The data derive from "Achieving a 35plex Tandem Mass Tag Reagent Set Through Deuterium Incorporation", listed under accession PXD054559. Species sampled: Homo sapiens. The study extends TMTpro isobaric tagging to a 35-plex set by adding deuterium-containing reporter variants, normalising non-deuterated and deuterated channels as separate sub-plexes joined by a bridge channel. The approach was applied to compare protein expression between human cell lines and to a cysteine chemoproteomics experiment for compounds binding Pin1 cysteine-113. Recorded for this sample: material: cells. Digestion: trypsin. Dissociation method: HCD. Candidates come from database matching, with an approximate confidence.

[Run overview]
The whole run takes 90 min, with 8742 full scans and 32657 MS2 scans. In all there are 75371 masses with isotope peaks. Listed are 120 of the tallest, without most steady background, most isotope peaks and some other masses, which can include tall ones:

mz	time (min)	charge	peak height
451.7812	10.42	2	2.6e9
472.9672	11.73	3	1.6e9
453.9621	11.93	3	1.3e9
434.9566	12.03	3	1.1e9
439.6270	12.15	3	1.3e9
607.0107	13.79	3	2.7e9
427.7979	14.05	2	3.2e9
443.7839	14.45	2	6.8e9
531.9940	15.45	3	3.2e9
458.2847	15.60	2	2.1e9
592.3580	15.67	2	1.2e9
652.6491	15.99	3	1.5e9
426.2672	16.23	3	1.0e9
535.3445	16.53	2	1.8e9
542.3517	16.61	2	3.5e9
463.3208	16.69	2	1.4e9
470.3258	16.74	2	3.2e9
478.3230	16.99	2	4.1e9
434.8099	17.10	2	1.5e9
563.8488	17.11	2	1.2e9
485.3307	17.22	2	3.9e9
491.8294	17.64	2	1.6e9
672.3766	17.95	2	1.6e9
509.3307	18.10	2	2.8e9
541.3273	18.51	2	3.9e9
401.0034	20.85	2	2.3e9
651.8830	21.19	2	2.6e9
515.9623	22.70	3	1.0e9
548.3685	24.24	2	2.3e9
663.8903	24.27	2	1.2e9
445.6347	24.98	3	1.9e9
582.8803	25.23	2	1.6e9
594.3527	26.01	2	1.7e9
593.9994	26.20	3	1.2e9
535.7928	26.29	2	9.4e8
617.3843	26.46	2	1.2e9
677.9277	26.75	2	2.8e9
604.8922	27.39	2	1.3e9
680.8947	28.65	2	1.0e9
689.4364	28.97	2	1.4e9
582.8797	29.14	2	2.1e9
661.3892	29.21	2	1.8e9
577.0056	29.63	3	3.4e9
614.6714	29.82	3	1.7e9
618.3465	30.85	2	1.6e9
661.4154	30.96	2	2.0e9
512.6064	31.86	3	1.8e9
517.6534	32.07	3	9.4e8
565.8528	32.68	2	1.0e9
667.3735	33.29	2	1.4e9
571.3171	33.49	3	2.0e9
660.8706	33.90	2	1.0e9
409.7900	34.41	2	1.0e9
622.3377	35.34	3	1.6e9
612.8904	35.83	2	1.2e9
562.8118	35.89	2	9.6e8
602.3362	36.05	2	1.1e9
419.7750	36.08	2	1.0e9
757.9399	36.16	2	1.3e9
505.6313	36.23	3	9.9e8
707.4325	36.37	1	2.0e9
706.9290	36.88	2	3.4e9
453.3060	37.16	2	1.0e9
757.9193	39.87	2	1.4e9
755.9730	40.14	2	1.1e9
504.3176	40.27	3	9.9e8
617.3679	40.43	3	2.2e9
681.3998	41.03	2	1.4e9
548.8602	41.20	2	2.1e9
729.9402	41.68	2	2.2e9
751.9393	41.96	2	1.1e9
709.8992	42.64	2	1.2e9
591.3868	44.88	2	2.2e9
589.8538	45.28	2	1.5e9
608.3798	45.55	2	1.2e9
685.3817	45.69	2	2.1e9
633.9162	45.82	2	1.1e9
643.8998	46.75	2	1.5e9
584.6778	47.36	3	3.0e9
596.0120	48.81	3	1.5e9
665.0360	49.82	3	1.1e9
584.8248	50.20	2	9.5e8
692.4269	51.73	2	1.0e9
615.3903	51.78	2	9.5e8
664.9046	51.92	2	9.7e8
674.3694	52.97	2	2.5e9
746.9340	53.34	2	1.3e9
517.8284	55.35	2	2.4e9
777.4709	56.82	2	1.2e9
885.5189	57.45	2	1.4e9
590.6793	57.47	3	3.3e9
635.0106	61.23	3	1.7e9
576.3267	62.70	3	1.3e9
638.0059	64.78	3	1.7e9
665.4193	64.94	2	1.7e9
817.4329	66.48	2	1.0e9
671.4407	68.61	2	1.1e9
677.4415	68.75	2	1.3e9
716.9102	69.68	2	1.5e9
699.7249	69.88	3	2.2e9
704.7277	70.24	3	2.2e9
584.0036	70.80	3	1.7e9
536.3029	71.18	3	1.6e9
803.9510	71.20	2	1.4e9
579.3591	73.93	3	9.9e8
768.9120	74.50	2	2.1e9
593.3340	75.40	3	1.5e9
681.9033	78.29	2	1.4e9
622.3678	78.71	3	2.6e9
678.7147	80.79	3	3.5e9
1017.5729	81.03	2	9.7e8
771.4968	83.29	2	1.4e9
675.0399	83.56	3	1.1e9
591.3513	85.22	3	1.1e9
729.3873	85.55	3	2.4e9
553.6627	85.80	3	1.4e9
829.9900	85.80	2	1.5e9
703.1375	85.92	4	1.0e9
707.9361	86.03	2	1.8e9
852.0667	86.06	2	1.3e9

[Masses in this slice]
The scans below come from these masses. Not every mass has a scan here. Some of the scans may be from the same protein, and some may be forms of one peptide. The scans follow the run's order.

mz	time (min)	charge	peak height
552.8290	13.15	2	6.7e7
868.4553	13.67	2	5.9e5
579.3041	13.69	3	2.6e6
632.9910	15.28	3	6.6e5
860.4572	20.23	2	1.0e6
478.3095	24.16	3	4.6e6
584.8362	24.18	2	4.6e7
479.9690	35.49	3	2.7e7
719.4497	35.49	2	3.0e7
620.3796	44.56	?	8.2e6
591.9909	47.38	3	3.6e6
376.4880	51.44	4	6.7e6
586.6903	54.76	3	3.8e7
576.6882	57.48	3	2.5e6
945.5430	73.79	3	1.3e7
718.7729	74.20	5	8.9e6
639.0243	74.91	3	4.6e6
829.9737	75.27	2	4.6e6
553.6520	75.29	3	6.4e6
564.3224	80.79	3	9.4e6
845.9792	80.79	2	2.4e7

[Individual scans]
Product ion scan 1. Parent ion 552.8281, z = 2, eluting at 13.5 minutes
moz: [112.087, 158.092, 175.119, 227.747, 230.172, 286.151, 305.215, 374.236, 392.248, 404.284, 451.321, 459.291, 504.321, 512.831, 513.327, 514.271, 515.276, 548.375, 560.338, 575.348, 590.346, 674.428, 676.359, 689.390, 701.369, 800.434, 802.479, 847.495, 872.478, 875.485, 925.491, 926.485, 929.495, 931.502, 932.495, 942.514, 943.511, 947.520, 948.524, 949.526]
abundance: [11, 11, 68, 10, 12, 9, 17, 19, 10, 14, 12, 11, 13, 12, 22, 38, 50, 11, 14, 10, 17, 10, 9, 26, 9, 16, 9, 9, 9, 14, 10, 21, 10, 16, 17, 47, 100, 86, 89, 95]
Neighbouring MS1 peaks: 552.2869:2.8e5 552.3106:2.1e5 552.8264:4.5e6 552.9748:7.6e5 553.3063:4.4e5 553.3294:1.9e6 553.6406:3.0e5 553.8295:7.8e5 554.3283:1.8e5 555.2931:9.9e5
Sequence: [TMTpro]-VGNNLQR
Certainty: very high, 98%
Ions assigned: 175.119 [y1] | 689.390 [b4] | 305.215 [intact tag] | 404.284 [b1] | 158.092 [y1-17] | 112.087 [R-17 immonium] | 575.348 [b3] | 802.479 [b5] | 701.369 [y6] | 286.151 [y2-17]

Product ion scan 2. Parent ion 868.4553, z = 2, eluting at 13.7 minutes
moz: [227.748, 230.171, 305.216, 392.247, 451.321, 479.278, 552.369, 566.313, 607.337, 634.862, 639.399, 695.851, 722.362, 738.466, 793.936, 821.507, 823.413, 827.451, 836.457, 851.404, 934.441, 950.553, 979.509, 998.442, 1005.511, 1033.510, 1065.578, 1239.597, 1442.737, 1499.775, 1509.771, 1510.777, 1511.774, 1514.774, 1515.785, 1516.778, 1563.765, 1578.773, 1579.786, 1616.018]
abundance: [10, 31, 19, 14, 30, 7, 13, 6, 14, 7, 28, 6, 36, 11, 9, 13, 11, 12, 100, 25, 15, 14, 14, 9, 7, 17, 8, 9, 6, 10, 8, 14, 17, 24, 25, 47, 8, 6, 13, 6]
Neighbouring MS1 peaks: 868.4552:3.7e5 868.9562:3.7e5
Sequence: [TMTpro]-SSQDEM[Oxidation]VSTK[TMTpro]
Certainty: very high, 99%
Ions assigned: 836.457 [prec-64^2] | 722.362 [b4] | 451.321 [y1] | 639.399 [y3] | 851.404 [b5] | 305.216 [intact tag] | 1033.510 [b7-64] | 934.441 [b6-64] | 392.247 [b1] | 950.553 [y6-64] | 607.337 [b3] | 552.369 [y2] | 821.507 [y5-64] | 738.466 [y4] | 823.413 [a5] | 998.442 [b6] | 1065.578 [y7-64] | 479.278 [b2]

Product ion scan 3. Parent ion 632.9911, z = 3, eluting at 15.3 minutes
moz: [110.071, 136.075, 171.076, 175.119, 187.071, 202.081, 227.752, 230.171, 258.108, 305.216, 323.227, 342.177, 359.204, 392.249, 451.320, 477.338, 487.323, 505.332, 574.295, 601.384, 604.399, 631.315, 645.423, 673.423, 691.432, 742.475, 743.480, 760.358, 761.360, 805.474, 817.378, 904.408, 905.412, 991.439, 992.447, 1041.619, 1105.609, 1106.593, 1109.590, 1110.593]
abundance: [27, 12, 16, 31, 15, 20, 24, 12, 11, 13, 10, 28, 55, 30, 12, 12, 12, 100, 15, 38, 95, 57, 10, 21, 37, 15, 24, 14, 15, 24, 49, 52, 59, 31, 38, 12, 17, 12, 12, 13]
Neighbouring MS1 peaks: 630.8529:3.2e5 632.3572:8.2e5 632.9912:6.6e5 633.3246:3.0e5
Sequence: [TMTpro]-SLVSNTSSGEGSQPSR
Certainty: very high, 99%
Ions assigned: 505.332 [b2] | 604.399 [b3] | 905.412 [y9 isotope] | 631.315 [y6] | 359.204 [y3] | 904.408 [y9] | 817.378 [y8] | 992.447 [y10 isotope] | 691.432 [b4] | 991.439 [y10] | 175.119 [y1] | 392.249 [b1] | 342.177 [y3-17] | 805.474 [b5] | 673.423 [b4-18] | 202.081 [SN internal] | 574.295 [y5] | 187.071 [GE internal] | 760.358 [y7] | 305.216 [intact tag] | 477.338 [a2] | 487.323 [b2-18]

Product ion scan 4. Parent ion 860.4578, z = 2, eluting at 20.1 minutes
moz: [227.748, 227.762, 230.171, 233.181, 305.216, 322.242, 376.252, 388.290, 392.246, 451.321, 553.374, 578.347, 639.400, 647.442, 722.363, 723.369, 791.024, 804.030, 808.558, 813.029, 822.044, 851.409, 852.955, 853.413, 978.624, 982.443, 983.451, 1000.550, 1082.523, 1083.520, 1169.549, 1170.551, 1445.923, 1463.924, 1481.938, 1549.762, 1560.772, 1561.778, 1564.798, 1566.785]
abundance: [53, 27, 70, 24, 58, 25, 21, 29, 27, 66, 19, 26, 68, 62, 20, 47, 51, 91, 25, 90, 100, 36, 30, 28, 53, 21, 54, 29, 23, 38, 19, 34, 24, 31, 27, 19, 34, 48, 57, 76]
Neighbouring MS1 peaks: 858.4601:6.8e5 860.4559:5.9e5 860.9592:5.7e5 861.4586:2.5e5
Compared with scan 2, the neutral mass is about 15.99 Da lighter. Shared peaks include scan 2's b1, b4, b5, y1 and y3. Shifted by that mass: that scan's b6 to 982.443.
Sequence: [TMTpro]-SSQDEMVSTK[TMTpro]
Certainty: high, 90%
Ions assigned: 639.400 [y3] | 451.321 [y1] | 305.216 [intact tag] | 851.409 [b5] | 392.246 [b1] | 982.443 [b6] | 722.363 [b4]

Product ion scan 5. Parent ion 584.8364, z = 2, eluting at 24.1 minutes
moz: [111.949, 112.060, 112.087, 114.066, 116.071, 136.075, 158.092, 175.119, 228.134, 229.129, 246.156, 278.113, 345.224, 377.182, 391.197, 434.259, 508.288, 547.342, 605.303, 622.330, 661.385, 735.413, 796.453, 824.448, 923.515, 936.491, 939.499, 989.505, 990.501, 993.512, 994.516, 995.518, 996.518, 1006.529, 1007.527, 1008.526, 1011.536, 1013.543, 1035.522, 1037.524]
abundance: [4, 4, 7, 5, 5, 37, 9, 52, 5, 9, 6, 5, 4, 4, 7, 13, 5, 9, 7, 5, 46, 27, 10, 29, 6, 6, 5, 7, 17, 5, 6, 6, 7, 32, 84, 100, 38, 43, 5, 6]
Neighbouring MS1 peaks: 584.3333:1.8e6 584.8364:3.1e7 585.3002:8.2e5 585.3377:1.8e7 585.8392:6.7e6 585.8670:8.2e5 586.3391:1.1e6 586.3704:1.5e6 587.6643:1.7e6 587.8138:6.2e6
Sequence: [TMTpro]-ELNYVAR
Certainty: very high, 99%
Ions assigned: 175.119 [y1] | 661.385 [b3] | 136.075 [Y immonium] | 824.448 [b4] | 735.413 [y6] | 434.259 [b1] | 796.453 [a4] | 158.092 [y1-17] | 547.342 [b2] | 229.129 [y2-17] | 605.303 [y5-17] | 391.197 [LNY internal] | 112.087 [R-17 immonium] | 246.156 [y2] | 923.515 [b5] | 508.288 [y4] | 622.330 [y5] | 377.182 [NYV internal] | 345.224 [y3]

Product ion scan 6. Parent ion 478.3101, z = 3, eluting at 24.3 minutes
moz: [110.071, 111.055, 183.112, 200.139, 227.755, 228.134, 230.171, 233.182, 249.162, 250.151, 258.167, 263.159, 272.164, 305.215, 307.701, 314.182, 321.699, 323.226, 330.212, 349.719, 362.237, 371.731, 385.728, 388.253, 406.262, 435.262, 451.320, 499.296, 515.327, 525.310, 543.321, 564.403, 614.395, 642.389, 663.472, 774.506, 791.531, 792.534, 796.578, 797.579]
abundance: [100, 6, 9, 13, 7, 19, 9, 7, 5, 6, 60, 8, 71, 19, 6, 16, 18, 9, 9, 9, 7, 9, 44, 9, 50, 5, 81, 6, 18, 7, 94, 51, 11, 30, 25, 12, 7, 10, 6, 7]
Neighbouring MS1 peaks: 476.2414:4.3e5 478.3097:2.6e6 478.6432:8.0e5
Sequence: [TMTpro]-THVQVIK[TMTpro]
Certainty: very high, 99%
Ions assigned: 110.071 [H immonium] | 543.321 [b2] | 451.320 [y1] | 272.164 [b2^2] | 564.403 [y2] | 406.262 [b1] | 385.728 [b4^2] | 642.389 [b3] | 663.472 [y3] | 305.215 [intact tag] | 228.134 [VQ internal] | 321.699 [b3^2] | 515.327 [a2] | 200.139 [VQ-28 internal] | 774.506 [y4-17] | 614.395 [a3] | 263.159 [b2-18^2] | 525.310 [b2-18] | 791.531 [y4] | 435.262 [b5^2]

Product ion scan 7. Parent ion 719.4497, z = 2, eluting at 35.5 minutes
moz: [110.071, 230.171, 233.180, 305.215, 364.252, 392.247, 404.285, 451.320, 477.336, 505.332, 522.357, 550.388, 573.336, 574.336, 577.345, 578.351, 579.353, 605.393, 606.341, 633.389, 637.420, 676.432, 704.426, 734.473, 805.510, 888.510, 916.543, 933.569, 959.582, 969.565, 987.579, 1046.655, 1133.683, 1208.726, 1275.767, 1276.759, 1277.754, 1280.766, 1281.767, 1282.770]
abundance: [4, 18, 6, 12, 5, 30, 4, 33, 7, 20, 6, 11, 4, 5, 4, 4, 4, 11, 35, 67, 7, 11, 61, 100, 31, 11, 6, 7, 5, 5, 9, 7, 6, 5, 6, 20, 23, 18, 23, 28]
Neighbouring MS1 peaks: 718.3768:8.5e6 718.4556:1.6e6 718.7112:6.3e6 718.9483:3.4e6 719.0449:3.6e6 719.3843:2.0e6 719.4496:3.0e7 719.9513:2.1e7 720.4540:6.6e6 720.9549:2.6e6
Sequence: [TMTpro]-SLQAPSVK[TMTpro]
Certainty: very high, 99%
Ions assigned: 734.473 [y4] | 633.389 [b3] | 704.426 [b4] | 451.320 [y1] | 805.510 [y5] | 392.247 [b1] | 505.332 [b2] | 305.215 [intact tag] | 676.432 [a4] | 605.393 [a3] | 888.510 [b6] | 550.388 [y2] | 987.579 [b7] | 933.569 [y6] | 637.420 [y3] | 1046.655 [y7] | 477.336 [a2] | 916.543 [y6-17] | 959.582 [a7] | 364.252 [a1] | 969.565 [b7-18]

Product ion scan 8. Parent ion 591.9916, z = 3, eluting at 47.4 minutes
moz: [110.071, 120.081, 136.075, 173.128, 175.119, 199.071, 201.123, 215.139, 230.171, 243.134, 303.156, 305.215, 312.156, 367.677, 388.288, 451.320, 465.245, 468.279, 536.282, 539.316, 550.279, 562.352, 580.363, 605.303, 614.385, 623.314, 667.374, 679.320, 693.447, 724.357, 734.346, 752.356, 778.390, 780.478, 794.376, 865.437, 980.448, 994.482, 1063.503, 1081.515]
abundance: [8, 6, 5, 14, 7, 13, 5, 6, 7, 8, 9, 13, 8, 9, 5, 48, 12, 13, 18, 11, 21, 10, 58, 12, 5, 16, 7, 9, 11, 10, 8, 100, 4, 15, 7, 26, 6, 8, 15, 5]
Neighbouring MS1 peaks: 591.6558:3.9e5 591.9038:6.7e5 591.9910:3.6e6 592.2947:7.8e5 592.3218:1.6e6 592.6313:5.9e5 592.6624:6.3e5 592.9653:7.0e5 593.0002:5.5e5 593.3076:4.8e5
Sequence: [TMTpro]-C[Carbamidomethyl]ASELESLEK[TMTpro]
Certainty: very high, 99%
Ions assigned: 752.356 [b4] | 580.363 [y2] | 451.320 [y1] | 865.437 [b5] | 536.282 [b2] | 623.314 [b3] | 1063.503 [b7-18] | 780.478 [y4] | 173.128 [SL-28 internal] | 305.215 [intact tag] | 465.245 [b1] | 605.303 [b3-18] | 693.447 [y3] | 724.357 [a4] | 562.352 [y2-18] | 243.134 [EL internal] | 994.482 [b6] | 734.346 [b4-18] | 215.139 [EL-28 internal] | 1081.515 [b7] | 201.123 [SL internal]

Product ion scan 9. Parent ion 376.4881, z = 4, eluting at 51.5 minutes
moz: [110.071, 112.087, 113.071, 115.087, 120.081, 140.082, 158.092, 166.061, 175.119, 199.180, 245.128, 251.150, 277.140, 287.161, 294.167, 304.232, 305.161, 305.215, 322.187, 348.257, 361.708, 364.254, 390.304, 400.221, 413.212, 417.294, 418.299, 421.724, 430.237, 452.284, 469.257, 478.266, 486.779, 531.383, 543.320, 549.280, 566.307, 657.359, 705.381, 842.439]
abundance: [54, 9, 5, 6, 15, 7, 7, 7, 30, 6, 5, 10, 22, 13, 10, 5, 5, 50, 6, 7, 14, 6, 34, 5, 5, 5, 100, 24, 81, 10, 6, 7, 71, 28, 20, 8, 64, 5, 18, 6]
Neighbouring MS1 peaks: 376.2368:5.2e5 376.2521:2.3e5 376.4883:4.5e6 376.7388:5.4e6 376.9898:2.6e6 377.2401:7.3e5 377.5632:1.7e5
Sequence: [TMTpro]-LLLHRPFFR
Certainty: very high, 99%
Ions assigned: 418.299 [b1] | 430.237 [y6^2] | 486.779 [y7^2] | 566.307 [y4] | 110.071 [H immonium] | 305.215 [intact tag] | 390.304 [a1] | 175.119 [y1] | 531.383 [b2] | 421.724 [y6-17^2] | 543.320 [y8^2] | 705.381 [y5-17] | 120.081 [F immonium] | 361.708 [y5^2] | 287.161 [y6^3] | 294.167 [HR internal] | 251.150 [LH internal] | 112.087 [R-17 immonium] | 549.280 [y4-17] | 158.092 [y1-17] | 478.266 [y7-17^2] | 842.439 [y6-17] | 469.257 [y3] | 322.187 [y2] | 245.128 [PF internal] | 305.161 [y2-17]

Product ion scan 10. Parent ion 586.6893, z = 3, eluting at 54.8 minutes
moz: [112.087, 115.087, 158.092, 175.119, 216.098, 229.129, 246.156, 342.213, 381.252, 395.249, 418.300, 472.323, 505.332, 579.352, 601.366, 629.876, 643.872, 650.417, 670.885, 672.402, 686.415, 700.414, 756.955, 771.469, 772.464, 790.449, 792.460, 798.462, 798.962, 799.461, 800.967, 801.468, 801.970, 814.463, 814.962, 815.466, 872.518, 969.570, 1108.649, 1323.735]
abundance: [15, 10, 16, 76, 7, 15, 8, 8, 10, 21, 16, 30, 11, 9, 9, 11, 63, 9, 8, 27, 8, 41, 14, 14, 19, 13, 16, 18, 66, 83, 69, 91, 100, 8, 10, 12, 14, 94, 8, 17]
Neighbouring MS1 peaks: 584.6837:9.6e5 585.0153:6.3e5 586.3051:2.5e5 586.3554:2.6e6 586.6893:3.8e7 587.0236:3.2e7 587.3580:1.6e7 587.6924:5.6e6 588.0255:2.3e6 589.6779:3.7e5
Sequence: [TMTpro]-LSQRPTVAELLAR
Certainty: very high, 99%
Ions assigned: 969.570 [y9] | 175.119 [y1] | 643.872 [b9^2] | 700.414 [b10^2] | 472.323 [y4] | 672.402 [y6] | 395.249 [b4^2] | 772.464 [b4-17] | 1323.735 [y12-17] | 418.300 [b1] | 158.092 [y1-17] | 229.129 [y2-17] | 112.087 [R-17 immonium] | 771.469 [y7] | 872.518 [y8] | 756.955 [b11^2] | 505.332 [b2] | 601.366 [y5] | 579.352 [b8^2] | 246.156 [y2] | 670.885 [y12^2] | 1108.649 [y10-17] | 342.213 [y3-17] | 216.098 [SQ internal]

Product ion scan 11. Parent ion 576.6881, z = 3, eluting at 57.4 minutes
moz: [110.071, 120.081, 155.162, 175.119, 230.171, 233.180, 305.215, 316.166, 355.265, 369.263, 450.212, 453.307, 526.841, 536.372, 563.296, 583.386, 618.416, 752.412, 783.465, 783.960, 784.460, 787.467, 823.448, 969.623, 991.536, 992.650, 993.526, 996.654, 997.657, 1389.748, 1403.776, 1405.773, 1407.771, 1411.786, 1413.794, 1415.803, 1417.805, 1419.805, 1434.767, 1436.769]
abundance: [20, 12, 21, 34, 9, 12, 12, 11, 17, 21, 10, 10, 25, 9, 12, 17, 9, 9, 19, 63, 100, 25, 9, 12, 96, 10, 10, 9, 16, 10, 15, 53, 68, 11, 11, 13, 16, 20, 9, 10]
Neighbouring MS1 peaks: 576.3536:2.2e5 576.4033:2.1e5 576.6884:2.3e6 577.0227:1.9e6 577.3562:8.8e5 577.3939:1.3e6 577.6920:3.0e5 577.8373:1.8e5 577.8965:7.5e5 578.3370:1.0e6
Sequence: [TMTpro]-K[TMTpro]PAFILGSMR
Certainty: very high, 99%
Ions assigned: 991.536 [y9] | 175.119 [y1] | 526.841 [b4^2] | 369.263 [b1^2] | 583.386 [b5^2] | 305.215 [intact tag] | 563.296 [y5] | 120.081 [F immonium] | 316.166 [PAF internal] | 450.212 [y4] | 453.307 [b3^2] | 823.448 [y7]

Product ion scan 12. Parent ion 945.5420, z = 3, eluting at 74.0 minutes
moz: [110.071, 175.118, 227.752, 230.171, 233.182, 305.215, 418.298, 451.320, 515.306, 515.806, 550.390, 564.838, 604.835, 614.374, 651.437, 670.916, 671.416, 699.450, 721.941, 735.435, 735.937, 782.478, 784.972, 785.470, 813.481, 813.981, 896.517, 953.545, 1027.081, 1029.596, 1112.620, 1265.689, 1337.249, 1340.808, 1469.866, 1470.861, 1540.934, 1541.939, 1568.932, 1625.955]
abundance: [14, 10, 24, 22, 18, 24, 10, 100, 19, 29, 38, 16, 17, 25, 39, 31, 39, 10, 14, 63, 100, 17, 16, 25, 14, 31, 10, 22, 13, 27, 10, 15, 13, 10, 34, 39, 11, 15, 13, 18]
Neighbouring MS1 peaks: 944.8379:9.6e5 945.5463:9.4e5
Sequence: [TMTpro]-AALRPTDVVLEVGPGTGNMTVK[TMTpro] selected as M+1
Certainty: very high, 99%
Ions assigned: 735.937 [b11^2 isotope] | 451.320 [y1] | 735.435 [b11^2] | 1470.861 [b11 isotope] | 671.416 [b10^2 isotope] | 651.437 [y3] | 550.390 [y2] | 1469.866 [b11] | 813.981 [b13^2 isotope] | 670.916 [b10^2] | 515.806 [b7^2 isotope] | 1029.596 [b7] | 785.470 [b12^2 isotope] | 614.374 [b9^2] | 305.215 [intact tag] | 953.545 [y6] | 515.306 [b7^2] | 1625.955 [b13] | 604.835 [y9^2] | 782.478 [y4] | 784.972 [b12^2] | 564.838 [b8^2] | 1265.689 [y10] | 1541.939 [a12 isotope] | 813.481 [b13^2] | 1568.932 [b12] | 1540.934 [a12] | 896.517 [y5] | 699.450 [b4-17]

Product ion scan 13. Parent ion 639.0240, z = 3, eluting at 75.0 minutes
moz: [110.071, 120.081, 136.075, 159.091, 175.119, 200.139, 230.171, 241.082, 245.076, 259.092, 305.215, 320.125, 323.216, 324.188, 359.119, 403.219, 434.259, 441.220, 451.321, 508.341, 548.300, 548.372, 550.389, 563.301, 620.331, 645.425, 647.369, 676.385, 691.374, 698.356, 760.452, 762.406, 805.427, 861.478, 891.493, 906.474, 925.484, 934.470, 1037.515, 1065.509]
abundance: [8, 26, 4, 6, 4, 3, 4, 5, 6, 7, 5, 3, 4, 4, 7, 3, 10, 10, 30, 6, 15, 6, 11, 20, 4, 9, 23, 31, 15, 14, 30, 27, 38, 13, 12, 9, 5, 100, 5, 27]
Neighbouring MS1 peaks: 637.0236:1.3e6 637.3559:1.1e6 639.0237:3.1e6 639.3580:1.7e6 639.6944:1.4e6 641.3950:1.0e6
Sequence: [TMTpro]-EWAAVFGDGQVK[TMTpro]
Certainty: very high, 99%
Ions assigned: 451.321 [y1] | 762.406 [b4] | 120.081 [F immonium] | 691.374 [b3] | 861.478 [b5] | 550.389 [y2] | 434.259 [b1] | 159.091 [W immonium] | 305.215 [intact tag] | 620.331 [b2] | 320.125 [FGD internal]

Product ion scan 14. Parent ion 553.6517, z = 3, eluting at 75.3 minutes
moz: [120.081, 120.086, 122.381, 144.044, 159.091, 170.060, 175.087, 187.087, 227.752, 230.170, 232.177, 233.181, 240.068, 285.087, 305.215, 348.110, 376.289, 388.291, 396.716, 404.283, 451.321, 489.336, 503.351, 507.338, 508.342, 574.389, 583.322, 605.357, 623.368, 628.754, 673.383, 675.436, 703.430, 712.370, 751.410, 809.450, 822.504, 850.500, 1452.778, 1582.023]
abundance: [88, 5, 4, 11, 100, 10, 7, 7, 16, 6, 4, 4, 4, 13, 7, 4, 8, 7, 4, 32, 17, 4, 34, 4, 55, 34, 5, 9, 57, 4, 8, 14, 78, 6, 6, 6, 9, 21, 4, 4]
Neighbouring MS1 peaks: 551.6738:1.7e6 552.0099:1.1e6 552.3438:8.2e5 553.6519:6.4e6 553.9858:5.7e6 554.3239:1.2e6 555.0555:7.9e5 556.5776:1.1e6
Sequence: [TMTpro]-VVAEFWDGK[TMTpro]
Certainty: very high, 99%
Ions assigned: 159.091 [W immonium] | 120.081 [F immonium] | 703.430 [b4] | 623.368 [y3] | 508.342 [y2] | 503.351 [b2] | 574.389 [b3] | 404.283 [b1] | 850.500 [b5] | 451.321 [y1] | 675.436 [a4] | 605.357 [y3-18] | 822.504 [a5] | 376.289 [a1] | 305.215 [intact tag] | 809.450 [y4] | 396.716 [y4-17^2]

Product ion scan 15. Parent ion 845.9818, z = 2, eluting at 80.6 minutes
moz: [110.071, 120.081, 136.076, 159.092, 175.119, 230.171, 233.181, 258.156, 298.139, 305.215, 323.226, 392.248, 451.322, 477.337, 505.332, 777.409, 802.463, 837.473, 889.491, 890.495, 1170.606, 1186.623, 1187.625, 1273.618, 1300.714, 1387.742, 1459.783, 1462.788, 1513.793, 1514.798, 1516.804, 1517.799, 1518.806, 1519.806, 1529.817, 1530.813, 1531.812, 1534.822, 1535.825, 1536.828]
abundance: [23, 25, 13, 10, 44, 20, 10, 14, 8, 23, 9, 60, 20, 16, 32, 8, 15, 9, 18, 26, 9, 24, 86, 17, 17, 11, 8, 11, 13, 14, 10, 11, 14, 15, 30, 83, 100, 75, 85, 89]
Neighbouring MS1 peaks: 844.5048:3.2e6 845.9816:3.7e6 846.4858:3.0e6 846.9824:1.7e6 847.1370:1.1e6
Sequence: [TMTpro]-SLPAELGNMVSLR
Certainty: high, 90%
Ions assigned: 392.248 [b1] | 175.119 [y1] | 505.332 [b2] | 1186.623 [y11] | 305.215 [intact tag] | 889.491 [y8] | 477.337 [a2] | 802.463 [b5]

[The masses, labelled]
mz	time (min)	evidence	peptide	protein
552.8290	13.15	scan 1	[TMTpro]-VGNNLQR	NDC80
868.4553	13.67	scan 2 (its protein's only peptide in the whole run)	[TMTpro]-SSQDEM[Oxidation]VSTK[TMTpro]	PJA2 (rests on one peptide)
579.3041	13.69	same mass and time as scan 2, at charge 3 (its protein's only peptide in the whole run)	[TMTpro]-SSQDEM[Oxidation]VSTK[TMTpro]	PJA2 (rests on one peptide)
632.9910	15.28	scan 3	[TMTpro]-SLVSNTSSGEGSQPSR	UBQLN1
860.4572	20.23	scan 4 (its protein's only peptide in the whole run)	[TMTpro]-SSQDEMVSTK[TMTpro]	PJA2 (rests on one peptide)
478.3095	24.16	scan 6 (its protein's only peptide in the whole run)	[TMTpro]-THVQVIK[TMTpro]	HDAC7 (rests on one peptide)
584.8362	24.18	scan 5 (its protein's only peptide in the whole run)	[TMTpro]-ELNYVAR	NUDT2 (rests on one peptide)
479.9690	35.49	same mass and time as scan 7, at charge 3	[TMTpro]-SLQAPSVK[TMTpro]	NDC80
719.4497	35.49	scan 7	[TMTpro]-SLQAPSVK[TMTpro]	NDC80
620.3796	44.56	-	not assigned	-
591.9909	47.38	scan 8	[TMTpro]-C[Carbamidomethyl]ASELESLEK[TMTpro]	NDC80
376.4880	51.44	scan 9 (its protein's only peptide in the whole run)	[TMTpro]-LLLHRPFFR	DIMT1 (rests on one peptide)
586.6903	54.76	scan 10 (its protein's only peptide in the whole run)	[TMTpro]-LSQRPTVAELLAR	PHACTR4 (rests on one peptide)
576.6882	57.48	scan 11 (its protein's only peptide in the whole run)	[TMTpro]-K[TMTpro]PAFILGSMR	PLA2G6 (rests on one peptide)
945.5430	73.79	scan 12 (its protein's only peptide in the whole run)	[TMTpro]-AALRPTDVVLEVGPGTGNMTVK[TMTpro] selected as M+1	DIMT1 (rests on one peptide)
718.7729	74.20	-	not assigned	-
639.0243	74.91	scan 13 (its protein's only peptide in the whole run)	[TMTpro]-EWAAVFGDGQVK[TMTpro]	ICA1 (rests on one peptide)
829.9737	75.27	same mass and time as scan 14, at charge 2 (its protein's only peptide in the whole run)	[TMTpro]-VVAEFWDGK[TMTpro]	ESCO2 (rests on one peptide)
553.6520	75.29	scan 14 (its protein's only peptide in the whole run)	[TMTpro]-VVAEFWDGK[TMTpro]	ESCO2 (rests on one peptide)
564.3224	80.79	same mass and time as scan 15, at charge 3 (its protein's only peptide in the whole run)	[TMTpro]-SLPAELGNMVSLR	CNOT6L (or a close relative) (rests on one peptide)
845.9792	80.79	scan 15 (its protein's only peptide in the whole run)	[TMTpro]-SLPAELGNMVSLR	CNOT6L (or a close relative) (rests on one peptide)

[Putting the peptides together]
- Scans 1, 7 and 8: 3 peptides of Kinetochore protein NDC80 homolog (NDC80, O14777). These scans cover residues 116-123, 528-537 and 578-584 of its 642 residues.
- Scans 9 and 12: 2 peptides of Dimethyladenosine transferase (DIMT1, Q9UNQ2). These scans cover residues 52-73 and 141-149 of its 313 residues.